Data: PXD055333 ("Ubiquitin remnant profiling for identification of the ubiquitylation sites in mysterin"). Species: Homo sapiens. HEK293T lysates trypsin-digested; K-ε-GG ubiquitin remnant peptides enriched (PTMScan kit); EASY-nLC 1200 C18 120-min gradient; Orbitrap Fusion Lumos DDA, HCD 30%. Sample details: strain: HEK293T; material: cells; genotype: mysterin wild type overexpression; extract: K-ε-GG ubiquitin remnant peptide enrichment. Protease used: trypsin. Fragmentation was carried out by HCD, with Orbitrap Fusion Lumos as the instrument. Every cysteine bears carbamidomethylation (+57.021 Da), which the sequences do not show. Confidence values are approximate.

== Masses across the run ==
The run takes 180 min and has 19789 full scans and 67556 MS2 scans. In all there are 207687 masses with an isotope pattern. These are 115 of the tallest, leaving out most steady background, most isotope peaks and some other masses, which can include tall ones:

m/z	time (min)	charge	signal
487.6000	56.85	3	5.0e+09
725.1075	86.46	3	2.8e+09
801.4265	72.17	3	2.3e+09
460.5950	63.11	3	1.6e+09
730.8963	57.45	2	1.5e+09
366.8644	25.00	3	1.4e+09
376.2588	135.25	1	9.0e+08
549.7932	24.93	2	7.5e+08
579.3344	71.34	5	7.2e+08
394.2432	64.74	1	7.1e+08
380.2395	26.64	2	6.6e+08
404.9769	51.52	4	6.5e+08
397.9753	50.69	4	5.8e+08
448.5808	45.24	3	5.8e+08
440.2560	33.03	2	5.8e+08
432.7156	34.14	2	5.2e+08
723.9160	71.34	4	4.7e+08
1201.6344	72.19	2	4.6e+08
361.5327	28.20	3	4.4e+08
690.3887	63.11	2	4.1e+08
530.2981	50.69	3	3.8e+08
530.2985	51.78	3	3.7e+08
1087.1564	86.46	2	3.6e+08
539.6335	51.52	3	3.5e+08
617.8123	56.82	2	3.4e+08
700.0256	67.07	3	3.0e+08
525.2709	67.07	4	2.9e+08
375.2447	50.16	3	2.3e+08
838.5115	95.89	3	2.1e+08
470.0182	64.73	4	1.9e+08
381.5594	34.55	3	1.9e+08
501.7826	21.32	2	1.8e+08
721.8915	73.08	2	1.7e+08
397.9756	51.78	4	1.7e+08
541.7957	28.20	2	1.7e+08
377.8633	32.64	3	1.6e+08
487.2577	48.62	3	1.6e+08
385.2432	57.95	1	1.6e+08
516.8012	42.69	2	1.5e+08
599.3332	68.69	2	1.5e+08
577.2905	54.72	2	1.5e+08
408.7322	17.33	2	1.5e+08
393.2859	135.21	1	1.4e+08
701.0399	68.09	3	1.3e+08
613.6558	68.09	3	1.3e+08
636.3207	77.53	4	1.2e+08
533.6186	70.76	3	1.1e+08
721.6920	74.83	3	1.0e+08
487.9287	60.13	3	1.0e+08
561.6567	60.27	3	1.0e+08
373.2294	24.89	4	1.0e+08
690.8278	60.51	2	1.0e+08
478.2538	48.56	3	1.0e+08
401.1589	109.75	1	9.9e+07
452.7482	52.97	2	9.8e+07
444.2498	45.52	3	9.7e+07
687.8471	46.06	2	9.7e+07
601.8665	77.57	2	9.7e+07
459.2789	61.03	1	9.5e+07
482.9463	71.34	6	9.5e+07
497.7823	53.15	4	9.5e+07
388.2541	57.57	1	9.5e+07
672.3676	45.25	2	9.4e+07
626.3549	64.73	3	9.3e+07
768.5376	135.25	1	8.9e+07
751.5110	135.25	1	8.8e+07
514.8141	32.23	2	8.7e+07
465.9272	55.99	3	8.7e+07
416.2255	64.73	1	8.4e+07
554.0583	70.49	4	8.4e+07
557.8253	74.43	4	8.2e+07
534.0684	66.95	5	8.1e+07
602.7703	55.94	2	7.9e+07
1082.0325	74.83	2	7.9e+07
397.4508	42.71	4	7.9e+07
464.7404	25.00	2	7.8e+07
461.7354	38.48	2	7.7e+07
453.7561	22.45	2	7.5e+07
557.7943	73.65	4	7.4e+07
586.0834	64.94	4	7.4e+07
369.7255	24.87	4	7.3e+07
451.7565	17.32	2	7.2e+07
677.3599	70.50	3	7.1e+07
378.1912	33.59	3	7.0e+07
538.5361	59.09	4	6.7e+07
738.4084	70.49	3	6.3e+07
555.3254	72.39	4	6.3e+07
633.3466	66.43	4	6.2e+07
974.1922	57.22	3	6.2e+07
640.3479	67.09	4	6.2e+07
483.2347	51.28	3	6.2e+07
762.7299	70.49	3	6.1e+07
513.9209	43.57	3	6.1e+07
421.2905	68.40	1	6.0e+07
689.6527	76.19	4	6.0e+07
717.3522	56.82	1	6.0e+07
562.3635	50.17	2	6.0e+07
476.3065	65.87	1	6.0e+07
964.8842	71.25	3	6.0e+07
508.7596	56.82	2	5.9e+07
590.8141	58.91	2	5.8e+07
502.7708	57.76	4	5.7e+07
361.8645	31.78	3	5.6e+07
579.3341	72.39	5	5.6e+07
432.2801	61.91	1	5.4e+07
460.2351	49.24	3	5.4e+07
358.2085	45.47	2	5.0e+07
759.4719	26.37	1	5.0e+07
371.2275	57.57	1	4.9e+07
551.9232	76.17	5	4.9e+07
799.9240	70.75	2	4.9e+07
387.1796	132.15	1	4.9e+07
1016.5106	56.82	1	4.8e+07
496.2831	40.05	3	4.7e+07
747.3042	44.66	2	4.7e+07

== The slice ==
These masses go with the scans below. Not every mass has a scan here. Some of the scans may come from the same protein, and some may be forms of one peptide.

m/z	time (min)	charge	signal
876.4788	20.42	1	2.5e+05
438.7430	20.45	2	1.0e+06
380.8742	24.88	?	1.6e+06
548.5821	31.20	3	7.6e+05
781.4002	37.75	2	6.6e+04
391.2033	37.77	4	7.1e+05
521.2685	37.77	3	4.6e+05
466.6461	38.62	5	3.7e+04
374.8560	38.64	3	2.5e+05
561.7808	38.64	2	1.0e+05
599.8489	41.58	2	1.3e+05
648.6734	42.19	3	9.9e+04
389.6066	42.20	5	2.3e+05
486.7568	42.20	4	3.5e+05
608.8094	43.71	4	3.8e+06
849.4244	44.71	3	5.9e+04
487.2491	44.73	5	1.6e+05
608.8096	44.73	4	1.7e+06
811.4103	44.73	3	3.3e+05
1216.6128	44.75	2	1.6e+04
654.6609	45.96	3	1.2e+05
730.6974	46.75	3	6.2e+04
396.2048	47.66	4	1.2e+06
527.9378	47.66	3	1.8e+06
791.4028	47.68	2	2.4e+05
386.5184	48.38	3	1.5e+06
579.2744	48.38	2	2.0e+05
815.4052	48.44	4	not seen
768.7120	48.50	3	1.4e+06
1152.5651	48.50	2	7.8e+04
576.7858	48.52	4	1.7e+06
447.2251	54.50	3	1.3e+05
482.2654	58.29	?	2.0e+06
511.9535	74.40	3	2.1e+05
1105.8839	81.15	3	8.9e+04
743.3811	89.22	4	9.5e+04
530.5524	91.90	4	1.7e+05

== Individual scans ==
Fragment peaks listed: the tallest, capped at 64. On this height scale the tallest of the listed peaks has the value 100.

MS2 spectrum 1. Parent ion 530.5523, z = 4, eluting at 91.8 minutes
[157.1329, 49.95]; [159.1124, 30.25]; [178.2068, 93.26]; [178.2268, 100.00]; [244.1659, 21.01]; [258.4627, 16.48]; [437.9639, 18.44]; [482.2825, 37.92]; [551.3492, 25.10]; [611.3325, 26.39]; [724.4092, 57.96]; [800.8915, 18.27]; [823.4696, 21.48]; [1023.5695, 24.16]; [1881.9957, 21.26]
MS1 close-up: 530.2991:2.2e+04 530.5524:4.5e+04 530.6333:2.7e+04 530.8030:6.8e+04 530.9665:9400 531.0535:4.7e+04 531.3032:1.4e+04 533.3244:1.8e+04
Assigned peaks: 482.2825 (y4), 611.3325 (y5 +E), 724.4092 (y6 +L), 823.4696 (y7 +V), 1023.5695 (y9 +EA), 157.1329 (a2), 244.1659 (a3)
First choice: ALSVLK[GG]EQLEAVLEGHLR - probable, 90%

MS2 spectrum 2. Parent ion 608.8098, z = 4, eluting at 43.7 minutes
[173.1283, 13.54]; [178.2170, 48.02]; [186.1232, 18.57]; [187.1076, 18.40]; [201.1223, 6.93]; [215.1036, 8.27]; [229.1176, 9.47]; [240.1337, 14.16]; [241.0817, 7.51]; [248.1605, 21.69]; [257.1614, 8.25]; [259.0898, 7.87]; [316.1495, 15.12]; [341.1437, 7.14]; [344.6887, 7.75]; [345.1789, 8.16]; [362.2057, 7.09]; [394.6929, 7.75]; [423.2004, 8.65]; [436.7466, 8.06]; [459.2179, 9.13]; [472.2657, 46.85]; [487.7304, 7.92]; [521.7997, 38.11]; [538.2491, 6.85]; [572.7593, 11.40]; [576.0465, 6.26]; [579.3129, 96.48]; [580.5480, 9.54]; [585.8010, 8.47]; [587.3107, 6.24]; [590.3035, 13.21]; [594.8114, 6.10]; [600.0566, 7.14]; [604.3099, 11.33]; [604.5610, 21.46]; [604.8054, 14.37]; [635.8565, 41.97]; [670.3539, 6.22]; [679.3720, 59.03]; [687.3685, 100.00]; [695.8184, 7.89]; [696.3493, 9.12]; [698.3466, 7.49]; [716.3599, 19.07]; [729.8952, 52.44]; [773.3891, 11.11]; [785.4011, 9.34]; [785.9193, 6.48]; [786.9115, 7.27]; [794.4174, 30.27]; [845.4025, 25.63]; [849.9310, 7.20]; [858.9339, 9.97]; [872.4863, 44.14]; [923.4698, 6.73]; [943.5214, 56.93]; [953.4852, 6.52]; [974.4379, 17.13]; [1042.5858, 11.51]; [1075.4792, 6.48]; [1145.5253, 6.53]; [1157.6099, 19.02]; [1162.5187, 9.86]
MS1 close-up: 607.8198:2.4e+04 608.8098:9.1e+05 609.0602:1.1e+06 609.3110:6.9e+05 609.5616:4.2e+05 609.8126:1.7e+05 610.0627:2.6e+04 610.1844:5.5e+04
Assigned peaks: 248.1605 (y2 +TK), 687.3685 (y6), 872.4863 (y8 +GK), 436.7466 (y8++), 943.5214 (y9 +A), 472.2657 (y9++), 1042.5858 (y10 +V), 521.7997 (y10++), 1157.6099 (y11 +D), 579.3129 (y11++), 635.8565 (y12++ +I), 679.3720 (y13++ +S), 729.8952 (y14++ +T), 794.4174 (y15++ +E), 858.9339 (y16++ +E), 923.4698 (y17++ +E), 345.1789 (b3 +KES), 587.3107 (b4 +K[GG]), 716.3599 (b5 +E), 845.4025 (b6 +E), 423.2004 (b6++), 974.4379 (b7 +E), 487.7304 (b7++), 1075.4792 (b8 +T), 538.2491 (b8++), 1162.5187 (b9 +S), 695.8184 (b11++ +ID), 785.4011 (y15-H2O++), 849.9310 (y16-H2O++), 240.1337 (b2-H2O), 698.3466 (b5-H2O), 572.7593 (b9-H2O++), 604.3099 (p-H2O++++), 604.5610 (p-NH3++++), 173.1283 (internal SI-CO), 186.1232 (internal GK), 187.1076 (internal DV-CO), 201.1223 (internal SI), 215.1036 (internal DV), 229.1176 (internal ID), 257.1614 (internal AGK), 316.1495 (internal SID), 341.1437 (internal PNE), 459.2179 (internal ESK[GG])
First choice: KESK[GG]EEETSIDVAGKPNEVTK - favoured, 80% / K[GG]ESKEEETSIDVAGKPNEVTK - outside chance, 15%

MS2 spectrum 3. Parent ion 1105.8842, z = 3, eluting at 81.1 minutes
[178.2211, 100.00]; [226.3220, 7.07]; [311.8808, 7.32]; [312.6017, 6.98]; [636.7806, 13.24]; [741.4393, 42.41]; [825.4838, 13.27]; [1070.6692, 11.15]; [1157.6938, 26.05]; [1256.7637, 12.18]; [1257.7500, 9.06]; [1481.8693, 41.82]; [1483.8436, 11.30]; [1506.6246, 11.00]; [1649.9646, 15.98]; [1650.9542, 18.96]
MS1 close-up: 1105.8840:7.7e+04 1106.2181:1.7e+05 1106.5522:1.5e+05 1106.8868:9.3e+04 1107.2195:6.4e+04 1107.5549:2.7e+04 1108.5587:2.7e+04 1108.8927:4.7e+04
Assigned peaks: 1070.6692 (y8), 1157.6938 (y9 +S), 1256.7637 (y10 +V), 1481.8693 (y12 +PQ), 741.4393 (y12++), 1649.9646 (y14 +PA), 825.4838 (y14++), 1650.9542 (y14 isotope)
First choice: LLEGDGGPNTGGM[Oxidation]GAYCPAPQVSNDLLLK[GG]IK - uncertain, 50% / LLEGDGGPNTGGM[Oxidation]GAYCPAPQVSNDLLLKIK[GG] - outside chance, 10%

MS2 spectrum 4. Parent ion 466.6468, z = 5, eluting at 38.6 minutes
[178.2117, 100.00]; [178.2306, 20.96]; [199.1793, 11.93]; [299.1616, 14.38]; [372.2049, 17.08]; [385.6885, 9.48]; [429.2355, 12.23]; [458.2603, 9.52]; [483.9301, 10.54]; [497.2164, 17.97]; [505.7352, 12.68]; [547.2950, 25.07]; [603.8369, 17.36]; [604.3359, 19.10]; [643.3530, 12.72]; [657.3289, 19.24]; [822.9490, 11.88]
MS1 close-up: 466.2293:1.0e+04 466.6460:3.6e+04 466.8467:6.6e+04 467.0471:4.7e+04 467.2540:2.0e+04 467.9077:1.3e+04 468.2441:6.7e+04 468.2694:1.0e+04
Assigned peaks: 372.2049 (y5++), 547.2950 (y8++ +GRH), 603.8369 (y9++ +I), 505.7352 (b9++), 497.2164 (b9-NH3++), 604.3359 (y9++ isotope)
First choice: KDLHDANTDLIGRHPK[GG]QEK - uncertain, 45% / KDLHDANTDLIGRHPKQEK[GG] - outside chance, 10%

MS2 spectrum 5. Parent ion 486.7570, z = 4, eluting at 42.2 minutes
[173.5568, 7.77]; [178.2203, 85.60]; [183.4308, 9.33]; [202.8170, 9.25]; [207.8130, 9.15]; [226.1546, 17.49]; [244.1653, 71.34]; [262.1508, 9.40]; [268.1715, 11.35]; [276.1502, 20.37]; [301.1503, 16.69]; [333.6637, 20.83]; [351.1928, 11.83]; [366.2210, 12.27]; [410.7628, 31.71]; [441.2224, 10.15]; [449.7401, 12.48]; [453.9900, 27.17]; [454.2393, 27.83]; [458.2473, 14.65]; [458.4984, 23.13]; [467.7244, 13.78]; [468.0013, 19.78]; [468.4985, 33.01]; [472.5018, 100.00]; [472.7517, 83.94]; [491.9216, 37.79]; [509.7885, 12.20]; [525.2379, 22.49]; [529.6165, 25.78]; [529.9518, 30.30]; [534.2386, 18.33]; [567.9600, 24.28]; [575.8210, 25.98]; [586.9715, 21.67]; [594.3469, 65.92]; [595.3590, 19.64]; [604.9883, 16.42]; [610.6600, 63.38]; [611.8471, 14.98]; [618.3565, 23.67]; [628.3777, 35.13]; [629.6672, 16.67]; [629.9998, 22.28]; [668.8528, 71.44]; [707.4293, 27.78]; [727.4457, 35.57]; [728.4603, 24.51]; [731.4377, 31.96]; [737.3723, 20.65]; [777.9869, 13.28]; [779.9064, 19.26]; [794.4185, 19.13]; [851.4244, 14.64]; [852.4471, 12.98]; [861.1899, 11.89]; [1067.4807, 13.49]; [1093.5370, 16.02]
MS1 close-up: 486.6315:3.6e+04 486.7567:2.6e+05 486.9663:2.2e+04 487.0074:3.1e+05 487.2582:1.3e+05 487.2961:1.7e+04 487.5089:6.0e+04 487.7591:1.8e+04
Assigned peaks: 244.1653 (y2 +PK), 594.3469 (y5 +GRH), 707.4293 (y6 +I), 410.7628 (y7++ +L), 575.8210 (y10++ +NTD), 668.8528 (y12++ +DA), 737.3723 (y13++ +H), 491.9216 (y13+++), 529.6165 (y14+++ +L), 851.4244 (y15++ +D), 567.9600 (y15+++), 226.1546 (y2-H2O), 509.7885 (y9-H2O++), 529.9518 (y14+++ isotope)
First choice: K[GG]DLHDANTDLIGRHPK - secure, 99%

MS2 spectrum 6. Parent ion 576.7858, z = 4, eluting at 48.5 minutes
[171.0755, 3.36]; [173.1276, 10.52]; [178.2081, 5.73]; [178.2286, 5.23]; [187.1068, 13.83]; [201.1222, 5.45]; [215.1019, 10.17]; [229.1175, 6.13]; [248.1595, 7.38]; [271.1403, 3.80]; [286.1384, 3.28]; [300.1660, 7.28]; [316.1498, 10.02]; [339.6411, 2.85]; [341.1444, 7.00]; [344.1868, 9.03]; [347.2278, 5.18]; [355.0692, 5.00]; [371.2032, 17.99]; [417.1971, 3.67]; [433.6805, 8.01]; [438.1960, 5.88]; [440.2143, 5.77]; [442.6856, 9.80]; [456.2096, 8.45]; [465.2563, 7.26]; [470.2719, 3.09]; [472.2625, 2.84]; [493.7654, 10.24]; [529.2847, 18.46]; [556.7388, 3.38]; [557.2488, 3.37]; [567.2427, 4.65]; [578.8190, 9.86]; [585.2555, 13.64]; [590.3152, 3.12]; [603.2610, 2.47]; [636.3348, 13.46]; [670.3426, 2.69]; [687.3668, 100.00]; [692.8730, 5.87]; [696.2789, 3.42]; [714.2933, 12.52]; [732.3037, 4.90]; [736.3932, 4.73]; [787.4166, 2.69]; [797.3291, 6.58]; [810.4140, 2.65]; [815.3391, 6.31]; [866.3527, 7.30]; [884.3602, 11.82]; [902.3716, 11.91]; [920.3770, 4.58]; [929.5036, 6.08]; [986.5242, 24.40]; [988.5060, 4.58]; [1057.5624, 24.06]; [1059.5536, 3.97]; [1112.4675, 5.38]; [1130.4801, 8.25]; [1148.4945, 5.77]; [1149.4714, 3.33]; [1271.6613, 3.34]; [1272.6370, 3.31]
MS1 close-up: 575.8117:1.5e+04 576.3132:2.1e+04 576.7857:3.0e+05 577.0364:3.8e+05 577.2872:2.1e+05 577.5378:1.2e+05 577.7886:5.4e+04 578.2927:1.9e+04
Assigned peaks: 248.1595 (y2 +TK), 347.2278 (y3 +V), 590.3152 (y5 +NE), 687.3668 (y6 +P), 344.1868 (y6++), 929.5036 (y7 +K[GG]), 465.2563 (y7++), 986.5242 (y8 +G), 493.7654 (y8++), 1057.5624 (y9 +A), 529.2847 (y9++), 578.8190 (y10++ +V), 1271.6613 (y11 +D), 636.3348 (y11++), 692.8730 (y12++ +I), 736.3932 (y13++ +S), 603.2610 (b5), 732.3037 (b6 +E), 920.3770 (b8 +TS), 1148.4945 (b10 +ID), 670.3426 (y6-NH3), 456.2096 (b4-H2O), 585.2555 (b5-H2O), 714.2933 (b6-H2O), 815.3391 (b7-H2O), 902.3716 (b8-H2O), 1130.4801 (b10-H2O), 173.1276 (internal SI-CO), 187.1068 (internal DV-CO), 201.1222 (internal SI), 215.1019 (internal DV), 229.1175 (internal ID), 286.1384 (internal DVA), 300.1660 (internal GK[GG]), 316.1498 (internal SID), 341.1444 (internal PNE), 371.2032 (internal AGK[GG]), 417.1971 (internal TSID), 440.2143 (internal PNEV), 470.2719 (internal VAGK[GG])
First choice: ESKEEETSIDVAGK[GG]PNEVTK - secure, 99%

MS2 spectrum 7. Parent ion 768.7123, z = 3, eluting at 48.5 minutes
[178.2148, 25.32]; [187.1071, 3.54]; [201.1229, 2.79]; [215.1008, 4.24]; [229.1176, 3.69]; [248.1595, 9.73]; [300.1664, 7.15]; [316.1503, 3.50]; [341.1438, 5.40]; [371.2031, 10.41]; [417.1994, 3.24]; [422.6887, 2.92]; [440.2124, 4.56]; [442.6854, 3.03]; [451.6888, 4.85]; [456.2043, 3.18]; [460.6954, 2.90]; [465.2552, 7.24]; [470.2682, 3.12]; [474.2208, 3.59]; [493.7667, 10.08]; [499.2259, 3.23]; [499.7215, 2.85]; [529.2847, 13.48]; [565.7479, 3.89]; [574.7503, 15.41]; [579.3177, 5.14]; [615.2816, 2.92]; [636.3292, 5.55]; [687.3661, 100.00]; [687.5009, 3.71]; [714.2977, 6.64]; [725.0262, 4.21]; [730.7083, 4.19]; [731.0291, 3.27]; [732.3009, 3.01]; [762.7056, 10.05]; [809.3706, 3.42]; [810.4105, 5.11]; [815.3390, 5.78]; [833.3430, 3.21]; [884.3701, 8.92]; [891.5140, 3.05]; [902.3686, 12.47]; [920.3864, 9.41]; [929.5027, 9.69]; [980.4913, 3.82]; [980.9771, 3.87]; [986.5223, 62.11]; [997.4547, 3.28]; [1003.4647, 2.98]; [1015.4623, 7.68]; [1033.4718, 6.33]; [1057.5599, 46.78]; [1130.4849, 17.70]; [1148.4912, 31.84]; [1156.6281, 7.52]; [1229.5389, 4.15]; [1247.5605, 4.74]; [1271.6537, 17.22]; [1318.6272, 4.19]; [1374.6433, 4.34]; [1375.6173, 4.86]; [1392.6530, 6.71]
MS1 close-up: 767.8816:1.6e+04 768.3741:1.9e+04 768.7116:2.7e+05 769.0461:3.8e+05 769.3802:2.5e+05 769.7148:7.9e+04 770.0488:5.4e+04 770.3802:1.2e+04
The same neutral mass as scan 6, in a different charge state and at about the same time. The peaks in common include that scan's y7, y7++, y8, y8++, y9, y9++, y11 and y11++.
Assigned peaks: 248.1595 (y2 +TK), 687.3661 (y6), 929.5027 (y7 +K[GG]), 465.2552 (y7++), 986.5223 (y8 +G), 493.7667 (y8++), 1057.5599 (y9 +A), 529.2847 (y9++), 1156.6281 (y10 +V), 1271.6537 (y11 +D), 636.3292 (y11++), 474.2208 (b4), 732.3009 (b6 +EE), 833.3430 (b7 +T), 920.3864 (b8 +S), 460.6954 (b8++), 1033.4718 (b9 +I), 1148.4912 (b10 +D), 574.7503 (b10++), 1247.5605 (b11 +V), 1375.6173 (b13 +AG), 456.2043 (b4-H2O), 714.2977 (b6-H2O), 815.3390 (b7-H2O), 902.3686 (b8-H2O), 451.6888 (b8-H2O++), 1015.4623 (b9-H2O), 1130.4849 (b10-H2O), 565.7479 (b10-H2O++), 1229.5389 (b11-H2O), 615.2816 (b11-H2O++), 762.7056 (p-H2O+++), 187.1071 (internal DV-CO), 201.1229 (internal SI), 215.1008 (internal DV), 229.1176 (internal ID), 300.1664 (internal GK[GG]), 316.1503 (internal SID), 341.1438 (internal PNE), 371.2031 (internal AGK[GG]), 417.1994 (internal TSID), 440.2124 (internal PNEV), 470.2682 (internal VAGK[GG])
First choice: ESKEEETSIDVAGK[GG]PNEVTK - secure, 99%

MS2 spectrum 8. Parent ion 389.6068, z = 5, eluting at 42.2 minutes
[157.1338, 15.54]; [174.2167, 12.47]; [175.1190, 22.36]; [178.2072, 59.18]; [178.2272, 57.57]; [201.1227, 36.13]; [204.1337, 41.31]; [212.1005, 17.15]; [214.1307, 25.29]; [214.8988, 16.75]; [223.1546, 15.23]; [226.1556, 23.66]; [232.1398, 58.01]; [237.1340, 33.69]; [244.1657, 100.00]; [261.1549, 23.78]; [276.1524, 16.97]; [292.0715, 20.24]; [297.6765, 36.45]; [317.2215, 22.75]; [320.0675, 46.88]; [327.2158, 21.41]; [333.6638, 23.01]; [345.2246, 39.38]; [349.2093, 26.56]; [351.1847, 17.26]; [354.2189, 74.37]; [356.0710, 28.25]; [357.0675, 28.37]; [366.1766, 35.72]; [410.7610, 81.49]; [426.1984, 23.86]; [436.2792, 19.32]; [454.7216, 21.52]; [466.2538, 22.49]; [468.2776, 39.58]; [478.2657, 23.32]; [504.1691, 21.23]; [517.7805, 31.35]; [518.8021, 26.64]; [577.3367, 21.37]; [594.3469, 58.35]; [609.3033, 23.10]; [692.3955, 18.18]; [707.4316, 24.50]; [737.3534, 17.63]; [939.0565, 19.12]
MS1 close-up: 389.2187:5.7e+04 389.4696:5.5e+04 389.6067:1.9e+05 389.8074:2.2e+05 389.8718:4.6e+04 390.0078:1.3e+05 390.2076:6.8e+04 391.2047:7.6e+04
Same neutral mass as scan 5, at another charge and at about the same time. Recurring here: that scan's y2, y5, y6 and y7++.
Assigned peaks: 244.1657 (y2 +PK), 594.3469 (y5 +GRH), 297.6765 (y5++), 707.4316 (y6 +I), 354.2189 (y6++), 410.7610 (y7++ +L), 468.2776 (y8++ +D), 518.8021 (y9++ +T), 226.1556 (y2-H2O), 327.2158 (internal IGR), 366.1766 (internal DLH)
First choice: K[GG]DLHDANTDLIGRHPK - probable, 90%

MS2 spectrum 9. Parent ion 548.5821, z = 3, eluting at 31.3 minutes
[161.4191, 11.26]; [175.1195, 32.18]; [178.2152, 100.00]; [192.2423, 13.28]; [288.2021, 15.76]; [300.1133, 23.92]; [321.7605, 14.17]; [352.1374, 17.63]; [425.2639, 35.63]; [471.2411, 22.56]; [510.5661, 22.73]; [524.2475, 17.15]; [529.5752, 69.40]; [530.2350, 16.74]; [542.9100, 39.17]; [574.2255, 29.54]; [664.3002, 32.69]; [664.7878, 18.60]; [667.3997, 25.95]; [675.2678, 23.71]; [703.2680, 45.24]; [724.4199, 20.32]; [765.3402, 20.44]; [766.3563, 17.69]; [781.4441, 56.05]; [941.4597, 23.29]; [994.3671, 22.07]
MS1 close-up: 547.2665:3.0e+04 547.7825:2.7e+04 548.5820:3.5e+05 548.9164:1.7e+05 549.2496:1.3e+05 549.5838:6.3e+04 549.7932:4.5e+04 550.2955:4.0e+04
Assigned peaks: none made
First choice: none found

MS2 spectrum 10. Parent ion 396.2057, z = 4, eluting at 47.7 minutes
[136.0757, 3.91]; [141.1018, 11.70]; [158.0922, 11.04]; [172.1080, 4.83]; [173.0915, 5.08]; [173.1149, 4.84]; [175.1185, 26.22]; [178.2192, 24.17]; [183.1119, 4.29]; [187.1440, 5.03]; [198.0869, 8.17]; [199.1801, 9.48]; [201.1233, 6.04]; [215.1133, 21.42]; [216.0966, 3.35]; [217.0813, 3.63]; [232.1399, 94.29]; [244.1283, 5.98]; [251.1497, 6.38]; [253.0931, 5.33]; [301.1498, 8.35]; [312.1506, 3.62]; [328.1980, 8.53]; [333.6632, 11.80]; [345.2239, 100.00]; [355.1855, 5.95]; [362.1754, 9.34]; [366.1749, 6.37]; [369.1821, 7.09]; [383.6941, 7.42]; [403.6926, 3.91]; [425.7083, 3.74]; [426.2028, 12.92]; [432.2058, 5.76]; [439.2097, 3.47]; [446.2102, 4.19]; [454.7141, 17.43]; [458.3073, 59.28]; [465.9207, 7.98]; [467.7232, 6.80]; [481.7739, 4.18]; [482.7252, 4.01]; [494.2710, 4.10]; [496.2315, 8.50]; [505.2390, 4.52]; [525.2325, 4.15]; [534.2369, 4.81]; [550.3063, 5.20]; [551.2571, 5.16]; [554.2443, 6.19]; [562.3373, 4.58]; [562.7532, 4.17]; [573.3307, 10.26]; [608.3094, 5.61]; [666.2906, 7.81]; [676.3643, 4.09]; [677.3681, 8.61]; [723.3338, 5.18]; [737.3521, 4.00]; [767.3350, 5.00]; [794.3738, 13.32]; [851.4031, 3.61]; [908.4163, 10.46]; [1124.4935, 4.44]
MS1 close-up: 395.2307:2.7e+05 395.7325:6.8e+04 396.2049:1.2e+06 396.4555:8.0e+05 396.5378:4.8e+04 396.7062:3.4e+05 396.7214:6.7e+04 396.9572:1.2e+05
Against scan 8, the neutral mass is about 362.20 Da lighter. Moved by the same mass, divided by the ion's charge: scan 8's y5 to 232.1399 (y2 here), y6 to 345.2239 (y3 here), y6++ to 173.1149 (y3++ here).
Assigned peaks: 175.1185 (y1 +R), 232.1399 (y2 +G), 345.2239 (y3 +I), 173.1149 (y3++), 458.3073 (y4 +L), 573.3307 (y5 +D), 608.3094 (b4), 723.3338 (b5 +D), 362.1754 (b5++), 794.3738 (b6 +A), 908.4163 (b7 +N), 454.7141 (b7++), 505.2390 (b8++ +T), 1124.4935 (b9 +D), 562.7532 (b9++), 158.0922 (y1-NH3), 215.1133 (y2-NH3), 328.1980 (y3-NH3), 446.2102 (b7-NH3++), 496.2315 (b8-H2O++), 554.2443 (b9-NH3++), 198.0869 (internal NT-H2O), 216.0966 (internal NT), 217.0813 (internal TD), 251.1497 (internal LH), 253.0931 (internal HD), 366.1749 (internal DLH)
First choice: K[GG]DLHDANTDLIGR - secure, 99%

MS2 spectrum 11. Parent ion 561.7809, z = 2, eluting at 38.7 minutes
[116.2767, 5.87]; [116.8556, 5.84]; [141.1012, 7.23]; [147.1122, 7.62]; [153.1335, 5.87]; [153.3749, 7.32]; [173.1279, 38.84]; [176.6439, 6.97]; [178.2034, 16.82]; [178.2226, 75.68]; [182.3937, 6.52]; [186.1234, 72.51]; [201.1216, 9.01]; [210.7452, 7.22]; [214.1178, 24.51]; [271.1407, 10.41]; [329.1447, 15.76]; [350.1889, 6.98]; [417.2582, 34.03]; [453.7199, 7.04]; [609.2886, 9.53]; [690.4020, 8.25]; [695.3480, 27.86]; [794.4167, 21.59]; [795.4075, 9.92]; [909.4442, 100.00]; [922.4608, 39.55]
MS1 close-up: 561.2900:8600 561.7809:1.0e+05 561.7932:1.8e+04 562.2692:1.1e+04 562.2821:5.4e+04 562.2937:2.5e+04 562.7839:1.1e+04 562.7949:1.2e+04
Assigned peaks: 417.2582 (y2 +K[GG]R), 695.3480 (y4 +YD), 794.4167 (y5 +V), 909.4442 (y6 +D), 214.1178 (b2 +NV), 329.1447 (b3 +D), 186.1234 (a2)
First choice: NVDVYDK[GG]R - secure, 99%

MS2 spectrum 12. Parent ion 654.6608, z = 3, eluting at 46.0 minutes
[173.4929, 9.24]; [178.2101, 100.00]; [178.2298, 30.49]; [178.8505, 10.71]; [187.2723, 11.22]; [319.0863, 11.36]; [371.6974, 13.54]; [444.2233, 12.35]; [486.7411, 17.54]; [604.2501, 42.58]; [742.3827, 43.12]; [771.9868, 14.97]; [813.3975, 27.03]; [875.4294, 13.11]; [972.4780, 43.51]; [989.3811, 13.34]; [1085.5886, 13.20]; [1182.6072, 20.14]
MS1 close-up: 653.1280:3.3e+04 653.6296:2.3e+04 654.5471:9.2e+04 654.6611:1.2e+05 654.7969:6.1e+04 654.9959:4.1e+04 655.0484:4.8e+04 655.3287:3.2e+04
Assigned peaks: 742.3827 (y7), 371.6974 (y7++), 1085.5886 (y9 +K[GG]T)
First choice: TAGNSEFLGK[GG]TPGQNAQK - uncertain, 60%

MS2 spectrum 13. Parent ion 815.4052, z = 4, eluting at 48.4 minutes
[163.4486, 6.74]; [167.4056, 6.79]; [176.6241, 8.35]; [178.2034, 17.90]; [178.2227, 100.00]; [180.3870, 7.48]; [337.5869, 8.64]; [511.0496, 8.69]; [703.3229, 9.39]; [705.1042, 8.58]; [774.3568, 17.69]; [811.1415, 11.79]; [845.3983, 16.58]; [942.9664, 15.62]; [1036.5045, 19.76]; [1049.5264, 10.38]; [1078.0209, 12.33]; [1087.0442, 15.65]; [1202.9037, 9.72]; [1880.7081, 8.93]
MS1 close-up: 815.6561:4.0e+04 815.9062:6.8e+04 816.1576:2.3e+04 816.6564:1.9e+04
Assigned peaks: 703.3229 (y6), 774.3568 (y7 +A), 845.3983 (y8 +A), 1049.5264 (y19++), 1078.0209 (b20-NH3++), 811.1415 (p-NH3++++)
First choice: KESKEEETSIDVAGKPNEVTK[GG]AAESPDQK - uncertain, 40% / KESKEEETSIDVAGK[GG]PNEVTKAAESPDQK - outside chance, 10%

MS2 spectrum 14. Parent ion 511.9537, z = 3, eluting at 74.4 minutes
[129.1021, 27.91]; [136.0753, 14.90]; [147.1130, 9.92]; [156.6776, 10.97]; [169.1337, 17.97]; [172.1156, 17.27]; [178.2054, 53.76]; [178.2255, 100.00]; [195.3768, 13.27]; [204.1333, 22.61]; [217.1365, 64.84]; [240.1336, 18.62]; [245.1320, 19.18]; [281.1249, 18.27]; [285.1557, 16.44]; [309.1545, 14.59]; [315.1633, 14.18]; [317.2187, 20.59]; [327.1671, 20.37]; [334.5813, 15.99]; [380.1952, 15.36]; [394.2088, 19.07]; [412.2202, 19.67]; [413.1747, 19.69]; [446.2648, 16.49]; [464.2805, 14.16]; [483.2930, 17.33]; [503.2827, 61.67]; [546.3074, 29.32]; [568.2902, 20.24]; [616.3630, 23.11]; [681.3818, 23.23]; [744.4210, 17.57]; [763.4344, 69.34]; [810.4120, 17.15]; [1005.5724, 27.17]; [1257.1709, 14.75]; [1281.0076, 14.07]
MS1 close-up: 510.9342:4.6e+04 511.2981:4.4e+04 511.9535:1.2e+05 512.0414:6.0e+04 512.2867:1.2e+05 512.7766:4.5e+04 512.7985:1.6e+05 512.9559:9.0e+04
Assigned peaks: 147.1130 (y1 +K), 204.1333 (y2 +G), 317.2187 (y3 +L), 446.2648 (y4 +E), 503.2827 (y5 +G), 616.3630 (y6 +I), 763.4344 (y7 +F), 1005.5724 (y8 +K[GG]), 245.1320 (b2 +ML), 129.1021 (y1-H2O), 217.1365 (a2), 285.1557 (internal LGN)
First choice: MLGNIK[GG]FIGELGK - secure, 99%

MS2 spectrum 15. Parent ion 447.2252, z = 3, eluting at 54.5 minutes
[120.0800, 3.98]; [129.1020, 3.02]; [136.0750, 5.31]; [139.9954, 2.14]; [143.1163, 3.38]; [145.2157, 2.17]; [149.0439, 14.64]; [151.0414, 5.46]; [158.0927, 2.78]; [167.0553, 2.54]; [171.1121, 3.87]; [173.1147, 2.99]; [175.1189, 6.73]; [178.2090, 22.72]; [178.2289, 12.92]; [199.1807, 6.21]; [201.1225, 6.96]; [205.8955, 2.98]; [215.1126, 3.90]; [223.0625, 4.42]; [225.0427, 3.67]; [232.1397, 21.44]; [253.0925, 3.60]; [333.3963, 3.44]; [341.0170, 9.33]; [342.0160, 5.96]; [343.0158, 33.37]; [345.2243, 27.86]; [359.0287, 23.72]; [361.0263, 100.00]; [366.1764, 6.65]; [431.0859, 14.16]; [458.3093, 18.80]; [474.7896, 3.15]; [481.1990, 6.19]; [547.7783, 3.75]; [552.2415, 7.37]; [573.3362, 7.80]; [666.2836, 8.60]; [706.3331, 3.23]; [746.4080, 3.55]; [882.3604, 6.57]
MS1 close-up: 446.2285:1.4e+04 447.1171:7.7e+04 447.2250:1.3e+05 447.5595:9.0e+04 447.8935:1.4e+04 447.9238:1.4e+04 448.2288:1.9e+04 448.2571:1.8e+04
Compared with scan 10, this peptide measures about 242.14 Da lighter. The peaks in common include that scan's y1, y2, y3, y3++, y4 and y5. Shifted by that mass: scan 10's b4 to 366.1764 (b3 here), b5 to 481.1990 (b4 here), b6 to 552.2415 (b5 here), b7 to 666.2836 (b6 here), b9 to 882.3604 (b8 here).
Assigned peaks: 175.1189 (y1 +R), 232.1397 (y2 +G), 345.2243 (y3 +I), 173.1147 (y3++), 458.3093 (y4 +L), 573.3362 (y5 +D), 366.1764 (b3 +DLH), 481.1990 (b4 +D), 552.2415 (b5 +A), 666.2836 (b6 +N), 882.3604 (b8 +TD), 158.0927 (y1-NH3), 215.1126 (y2-NH3), 201.1225 (a2)
First choice: DLHDANTDLIGR - secure, 99%

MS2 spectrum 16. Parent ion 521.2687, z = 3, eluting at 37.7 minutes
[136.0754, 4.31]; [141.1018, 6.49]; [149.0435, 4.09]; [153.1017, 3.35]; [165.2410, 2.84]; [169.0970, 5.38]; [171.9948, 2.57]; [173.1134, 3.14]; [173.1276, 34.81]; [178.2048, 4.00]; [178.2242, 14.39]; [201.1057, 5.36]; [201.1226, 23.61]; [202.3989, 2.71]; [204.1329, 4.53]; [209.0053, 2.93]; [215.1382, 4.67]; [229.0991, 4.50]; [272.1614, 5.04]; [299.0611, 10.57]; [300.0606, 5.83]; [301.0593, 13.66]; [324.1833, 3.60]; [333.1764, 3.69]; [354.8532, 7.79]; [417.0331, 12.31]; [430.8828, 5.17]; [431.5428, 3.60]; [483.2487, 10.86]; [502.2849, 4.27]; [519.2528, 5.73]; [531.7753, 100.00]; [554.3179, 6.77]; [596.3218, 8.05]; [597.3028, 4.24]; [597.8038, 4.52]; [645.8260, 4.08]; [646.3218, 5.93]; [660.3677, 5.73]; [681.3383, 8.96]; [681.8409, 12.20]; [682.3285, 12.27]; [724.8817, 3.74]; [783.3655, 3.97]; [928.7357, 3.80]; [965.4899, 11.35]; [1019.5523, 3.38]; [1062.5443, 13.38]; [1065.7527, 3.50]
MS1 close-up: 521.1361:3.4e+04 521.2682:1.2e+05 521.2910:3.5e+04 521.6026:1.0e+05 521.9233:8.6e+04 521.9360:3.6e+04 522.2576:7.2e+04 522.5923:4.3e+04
Assigned peaks: 554.3179 (y3 +HK[GG]R), 965.4899 (y7), 483.2487 (y7++), 1062.5443 (y8 +P), 531.7753 (y8++), 645.8260 (y10++ +PM), 430.8828 (y10+++), 681.3383 (y11++ +A), 201.1226 (b2 +TV), 272.1614 (b3 +A), 597.3028 (b6 +PMP), 173.1276 (a2), 141.1018 (internal AP-CO), 169.0970 (internal AP), 201.1057 (internal PM-CO), 229.0991 (internal PM), 646.3218 (y10++ isotope), 681.8409 (y11++ isotope)
First choice: TVAPMPPAQDHK[GG]R - probable, 90%

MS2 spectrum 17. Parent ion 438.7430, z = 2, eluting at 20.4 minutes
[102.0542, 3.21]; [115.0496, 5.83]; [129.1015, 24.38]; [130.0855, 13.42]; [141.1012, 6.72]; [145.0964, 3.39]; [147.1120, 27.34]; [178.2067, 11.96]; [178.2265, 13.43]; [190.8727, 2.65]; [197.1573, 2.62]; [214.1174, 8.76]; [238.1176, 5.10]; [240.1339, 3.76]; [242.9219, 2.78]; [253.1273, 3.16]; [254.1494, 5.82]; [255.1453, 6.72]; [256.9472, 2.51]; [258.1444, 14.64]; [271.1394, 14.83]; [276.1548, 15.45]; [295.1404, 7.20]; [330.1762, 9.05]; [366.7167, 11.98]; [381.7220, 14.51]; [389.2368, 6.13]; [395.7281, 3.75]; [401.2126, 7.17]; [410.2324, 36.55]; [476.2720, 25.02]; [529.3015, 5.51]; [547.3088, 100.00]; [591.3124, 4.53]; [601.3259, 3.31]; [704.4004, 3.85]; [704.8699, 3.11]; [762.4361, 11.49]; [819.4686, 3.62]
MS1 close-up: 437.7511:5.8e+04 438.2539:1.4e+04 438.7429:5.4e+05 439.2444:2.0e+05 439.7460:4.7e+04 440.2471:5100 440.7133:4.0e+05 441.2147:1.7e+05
Assigned peaks: 147.1120 (y1 +K), 276.1548 (y2 +E), 389.2368 (y3 +L), 476.2720 (y4 +S), 547.3088 (y5 +A), 330.1762 (b2 +SK[GG]), 401.2126 (b3 +A), 601.3259 (b5 +SL), 129.1015 (y1-H2O), 130.0855 (y1-NH3), 258.1444 (y2-H2O), 529.3015 (y5-H2O), 102.0542 (immonium E)
First choice: SK[GG]ASLEK - secure, 99%

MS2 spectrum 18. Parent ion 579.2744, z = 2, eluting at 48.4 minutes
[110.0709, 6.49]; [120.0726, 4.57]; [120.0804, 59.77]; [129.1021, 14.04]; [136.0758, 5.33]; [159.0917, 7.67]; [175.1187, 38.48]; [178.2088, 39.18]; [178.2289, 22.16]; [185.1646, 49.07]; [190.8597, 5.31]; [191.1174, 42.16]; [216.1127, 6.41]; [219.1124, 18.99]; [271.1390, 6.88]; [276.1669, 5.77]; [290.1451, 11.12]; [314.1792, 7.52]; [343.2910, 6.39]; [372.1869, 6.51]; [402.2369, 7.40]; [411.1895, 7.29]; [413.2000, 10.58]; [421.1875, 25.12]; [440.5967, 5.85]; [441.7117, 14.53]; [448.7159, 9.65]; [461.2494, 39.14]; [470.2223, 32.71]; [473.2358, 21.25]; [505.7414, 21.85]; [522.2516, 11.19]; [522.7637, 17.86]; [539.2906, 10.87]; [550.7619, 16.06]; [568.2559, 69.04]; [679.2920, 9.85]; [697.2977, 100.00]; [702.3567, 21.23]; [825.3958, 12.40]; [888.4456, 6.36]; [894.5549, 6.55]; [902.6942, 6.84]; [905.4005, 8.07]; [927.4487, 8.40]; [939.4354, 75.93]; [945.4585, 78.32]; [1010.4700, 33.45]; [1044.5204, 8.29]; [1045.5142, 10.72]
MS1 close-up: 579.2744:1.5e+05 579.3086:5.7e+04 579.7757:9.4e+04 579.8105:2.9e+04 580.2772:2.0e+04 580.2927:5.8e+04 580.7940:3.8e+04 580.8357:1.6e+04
Assigned peaks: 175.1187 (y1 +R), 290.1451 (y2 +D), 421.1875 (y3 +M), 568.2559 (y4 +F), 697.2977 (y5 +E), 939.4354 (y6 +K[GG]), 470.2223 (y6++), 1010.4700 (y7 +A), 505.7414 (y7++), 219.1124 (b2 +FA), 461.2494 (b3 +K[GG]), 679.2920 (y5-H2O), 191.1174 (a2), 372.1869 (internal K[GG]E), 120.0804 (immonium F)
First choice: FAK[GG]EFMDR - secure, 99%
Another precursor seems to contribute: IVGWYHTGPK, 2+, precursor 579.31. Ions: 402.2369 (y4), 539.2906 (y5), 702.3567 (y6), 945.4585 (y8), 1044.5204 (y9)

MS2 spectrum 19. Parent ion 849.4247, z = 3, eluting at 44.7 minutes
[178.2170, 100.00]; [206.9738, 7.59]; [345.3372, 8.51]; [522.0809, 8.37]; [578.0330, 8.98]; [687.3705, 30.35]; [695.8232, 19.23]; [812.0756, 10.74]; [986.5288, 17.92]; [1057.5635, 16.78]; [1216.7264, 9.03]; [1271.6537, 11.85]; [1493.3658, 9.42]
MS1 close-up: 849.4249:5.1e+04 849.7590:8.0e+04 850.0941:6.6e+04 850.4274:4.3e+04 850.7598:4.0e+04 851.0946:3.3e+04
Assigned peaks: 687.3705 (y6), 986.5288 (y8 +GK[GG]), 1057.5635 (y9 +A), 1271.6537 (y11 +DV), 695.8232 (b11++)
First choice: KESK[GG]EEETSIDVAGK[GG]PNEVTK - outside chance, 20% / K[GG]ESKEEETSIDVAGK[GG]PNEVTK - outside chance, 15%

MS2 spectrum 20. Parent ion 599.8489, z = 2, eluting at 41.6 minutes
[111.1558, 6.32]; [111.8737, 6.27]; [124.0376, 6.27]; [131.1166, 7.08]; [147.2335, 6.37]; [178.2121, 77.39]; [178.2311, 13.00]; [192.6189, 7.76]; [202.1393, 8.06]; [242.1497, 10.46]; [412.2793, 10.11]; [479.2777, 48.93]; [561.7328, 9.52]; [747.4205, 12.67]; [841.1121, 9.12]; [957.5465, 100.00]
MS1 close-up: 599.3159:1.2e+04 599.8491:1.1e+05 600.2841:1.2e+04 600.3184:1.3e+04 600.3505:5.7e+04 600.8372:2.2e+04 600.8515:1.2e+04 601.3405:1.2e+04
Assigned peaks: 747.4205 (y6), 957.5465 (y8 +PL), 479.2777 (y8++), 242.1497 (b2 +IQ)
First choice: IQPLAK[GG]ATSR - uncertain, 60%

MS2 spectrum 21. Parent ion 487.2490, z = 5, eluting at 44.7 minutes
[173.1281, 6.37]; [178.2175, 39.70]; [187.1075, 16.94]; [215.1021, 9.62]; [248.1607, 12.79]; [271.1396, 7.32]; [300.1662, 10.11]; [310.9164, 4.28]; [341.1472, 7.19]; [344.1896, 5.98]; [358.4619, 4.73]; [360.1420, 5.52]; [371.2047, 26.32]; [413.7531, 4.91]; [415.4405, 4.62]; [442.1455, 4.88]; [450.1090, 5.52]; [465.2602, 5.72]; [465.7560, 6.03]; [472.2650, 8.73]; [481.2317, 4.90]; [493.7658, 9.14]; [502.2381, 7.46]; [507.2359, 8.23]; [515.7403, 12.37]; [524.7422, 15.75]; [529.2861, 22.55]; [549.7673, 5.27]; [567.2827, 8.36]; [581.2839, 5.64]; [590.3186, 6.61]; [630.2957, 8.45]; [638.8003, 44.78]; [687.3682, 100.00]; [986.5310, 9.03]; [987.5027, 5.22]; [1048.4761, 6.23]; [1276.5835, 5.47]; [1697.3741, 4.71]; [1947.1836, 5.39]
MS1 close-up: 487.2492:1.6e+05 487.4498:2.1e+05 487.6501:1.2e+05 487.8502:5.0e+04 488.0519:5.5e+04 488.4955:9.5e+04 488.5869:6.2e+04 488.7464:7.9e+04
Relative to scan 7, this peptide measures about 128.09 Da heavier. The peaks in common include scan 7's y2, y6, y7++, y8, y8++ and y9++. Moved by the same mass, divided by the ion's charge: scan 7's b8 to 1048.4761 (b9 here), b8++ to 524.7422 (b9++ here), b10 to 1276.5835 (b11 here), b10++ to 638.8003 (b11++ here).
Assigned peaks: 248.1607 (y2 +TK), 590.3186 (y5 +NEV), 687.3682 (y6 +P), 344.1896 (y6++), 465.2602 (y7++ +K[GG]), 986.5310 (y8 +G), 493.7658 (y8++), 529.2861 (y9++ +A), 481.2317 (b8++), 1048.4761 (b9 +S), 524.7422 (b9++), 581.2839 (b10++ +I), 1276.5835 (b11 +D), 638.8003 (b11++), 515.7403 (b9-H2O++), 630.2957 (b11-NH3++), 187.1075 (internal DV-CO), 215.1021 (internal DV), 300.1662 (internal GK[GG]), 341.1472 (internal PNE), 360.1420 (internal EET), 371.2047 (internal AGK[GG])
First choice: KESKEEETSIDVAGK[GG]PNEVTK - secure, 99%

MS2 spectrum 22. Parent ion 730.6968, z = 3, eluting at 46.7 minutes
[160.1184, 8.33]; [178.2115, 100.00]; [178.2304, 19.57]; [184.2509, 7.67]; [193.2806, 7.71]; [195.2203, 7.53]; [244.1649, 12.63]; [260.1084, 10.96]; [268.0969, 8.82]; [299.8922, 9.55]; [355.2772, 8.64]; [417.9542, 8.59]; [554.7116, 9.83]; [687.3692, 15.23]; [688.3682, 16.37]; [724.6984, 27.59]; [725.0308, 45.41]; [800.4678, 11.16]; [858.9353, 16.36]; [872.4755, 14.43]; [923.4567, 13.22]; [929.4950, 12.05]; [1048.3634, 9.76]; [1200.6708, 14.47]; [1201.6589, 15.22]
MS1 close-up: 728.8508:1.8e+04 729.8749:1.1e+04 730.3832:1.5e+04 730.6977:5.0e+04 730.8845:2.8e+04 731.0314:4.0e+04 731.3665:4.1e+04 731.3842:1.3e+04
Assigned peaks: 687.3692 (y6), 872.4755 (y8 +GK), 858.9353 (y16++), 923.4567 (y17++ +E), 724.6984 (p-H2O+++), 725.0308 (p-NH3+++)
First choice: ESKEEETSIDVAGKPNEVTK - uncertain, 60%

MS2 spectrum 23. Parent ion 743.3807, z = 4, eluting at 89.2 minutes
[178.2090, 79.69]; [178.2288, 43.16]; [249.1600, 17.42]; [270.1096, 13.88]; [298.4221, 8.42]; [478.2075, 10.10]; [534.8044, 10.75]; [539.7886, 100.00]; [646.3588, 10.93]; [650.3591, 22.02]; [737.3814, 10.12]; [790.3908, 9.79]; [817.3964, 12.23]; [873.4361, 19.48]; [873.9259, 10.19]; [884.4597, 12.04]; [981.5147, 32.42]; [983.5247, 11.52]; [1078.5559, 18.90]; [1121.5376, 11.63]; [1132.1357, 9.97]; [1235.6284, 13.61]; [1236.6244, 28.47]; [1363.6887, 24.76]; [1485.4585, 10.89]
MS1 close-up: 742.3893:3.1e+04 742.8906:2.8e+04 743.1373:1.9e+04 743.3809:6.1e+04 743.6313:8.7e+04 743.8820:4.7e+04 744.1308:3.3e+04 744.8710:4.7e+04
Assigned peaks: 650.3591 (y6), 737.3814 (y7 +S), 884.4597 (y8 +F), 981.5147 (y9 +P), 1078.5559 (y10 +P), 539.7886 (y10++), 1121.5376 (b9), 1363.6887 (b11 +LE), 873.4361 (b15++), 270.1096 (internal PGD)
First choice: GIK[GG]DDEHIVLEPGDLFPPFSPPPSPR - probable, 90%

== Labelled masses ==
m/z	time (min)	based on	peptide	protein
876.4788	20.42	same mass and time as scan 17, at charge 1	SK[GG]ASLEK	SLC16A1
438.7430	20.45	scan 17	SK[GG]ASLEK	SLC16A1
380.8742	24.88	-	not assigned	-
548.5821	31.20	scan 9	not assigned	-
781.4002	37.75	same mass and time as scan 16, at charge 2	TVAPMPPAQDHK[GG]R	GART
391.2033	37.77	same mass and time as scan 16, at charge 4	TVAPMPPAQDHK[GG]R	GART
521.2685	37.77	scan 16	TVAPMPPAQDHK[GG]R	GART
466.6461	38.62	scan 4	KDLHDANTDLIGRHPK[GG]QEK (only a guess)	SLC16A1, if the peptide is right
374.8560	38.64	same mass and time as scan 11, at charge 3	NVDVYDK[GG]R	EIF4G2
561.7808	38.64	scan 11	NVDVYDK[GG]R	EIF4G2
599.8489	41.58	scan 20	IQPLAK[GG]ATSR (uncertain)	GART, if the peptide is right
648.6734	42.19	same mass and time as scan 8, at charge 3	K[GG]DLHDANTDLIGRHPK	SLC16A1
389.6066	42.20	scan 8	K[GG]DLHDANTDLIGRHPK	SLC16A1
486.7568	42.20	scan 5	K[GG]DLHDANTDLIGRHPK	SLC16A1
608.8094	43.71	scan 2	KESK[GG]EEETSIDVAGKPNEVTK (site uncertain)	SLC16A1
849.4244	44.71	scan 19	KESK[GG]EEETSIDVAGK[GG]PNEVTK (only a guess)	SLC16A1, if the peptide is right
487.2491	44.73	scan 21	KESKEEETSIDVAGK[GG]PNEVTK	SLC16A1
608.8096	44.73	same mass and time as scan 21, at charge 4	KESKEEETSIDVAGK[GG]PNEVTK	SLC16A1
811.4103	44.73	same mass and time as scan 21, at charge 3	KESKEEETSIDVAGK[GG]PNEVTK	SLC16A1
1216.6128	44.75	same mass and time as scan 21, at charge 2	KESKEEETSIDVAGK[GG]PNEVTK	SLC16A1
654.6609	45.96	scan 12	TAGNSEFLGK[GG]TPGQNAQK (uncertain)	EIF4G2, if the peptide is right
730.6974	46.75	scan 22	ESKEEETSIDVAGKPNEVTK (uncertain)	SLC16A1, if the peptide is right
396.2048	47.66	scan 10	K[GG]DLHDANTDLIGR	SLC16A1
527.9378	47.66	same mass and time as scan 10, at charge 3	K[GG]DLHDANTDLIGR	SLC16A1
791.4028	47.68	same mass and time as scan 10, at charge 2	K[GG]DLHDANTDLIGR	SLC16A1
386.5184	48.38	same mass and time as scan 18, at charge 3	FAK[GG]EFMDR	GART
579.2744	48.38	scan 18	FAK[GG]EFMDR	GART
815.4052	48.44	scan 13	KESKEEETSIDVAGKPNEVTK[GG]AAESPDQK (only a guess)	SLC16A1, if the peptide is right
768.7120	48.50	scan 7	ESKEEETSIDVAGK[GG]PNEVTK	SLC16A1
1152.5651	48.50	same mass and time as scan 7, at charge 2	ESKEEETSIDVAGK[GG]PNEVTK	SLC16A1
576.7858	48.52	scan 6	ESKEEETSIDVAGK[GG]PNEVTK	SLC16A1
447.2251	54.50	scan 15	DLHDANTDLIGR	SLC16A1
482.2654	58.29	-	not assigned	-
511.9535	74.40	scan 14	MLGNIK[GG]FIGELGK	EIF4G2
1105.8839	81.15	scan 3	LLEGDGGPNTGGM[Oxidation]GAYCPAPQVSNDLLLK[GG]IK (only a guess)	GART, if the peptide is right
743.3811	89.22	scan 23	GIK[GG]DDEHIVLEPGDLFPPFSPPPSPR	TMEM94
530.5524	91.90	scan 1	ALSVLK[GG]EQLEAVLEGHLR	TMEM94

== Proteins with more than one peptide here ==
- Scans 1 and 23: 2 peptides of Transmembrane protein 94 (TMEM94, Q12767). These scans cover residues 22-39 and 202-227 of its 1356 residues.
- Scans 2, 5, 6, 7, 8, 10, 15, 17 and 21: 6 peptides of Monocarboxylate transporter 1 (SLC16A1, P53985). These scans cover residues 210-216, 224-239 and 459-479 of its 500 residues. Scans 4, 13, 19 and 22 may belong here too.
- Scans 11 and 14: 2 peptides of Eukaryotic translation initiation factor 4 gamma 2 (EIF4G2, P78344). These scans cover residues 181-188 and 207-219 of its 907 residues. Scan 12 may belong here too.
- Scans 16 and 18: 2 peptides of Trifunctional purine biosynthetic protein adenosine-3 (GART, P22102). These scans cover residues 109-116 and 208-220 of its 1010 residues. Scans 3 and 20 may belong here too.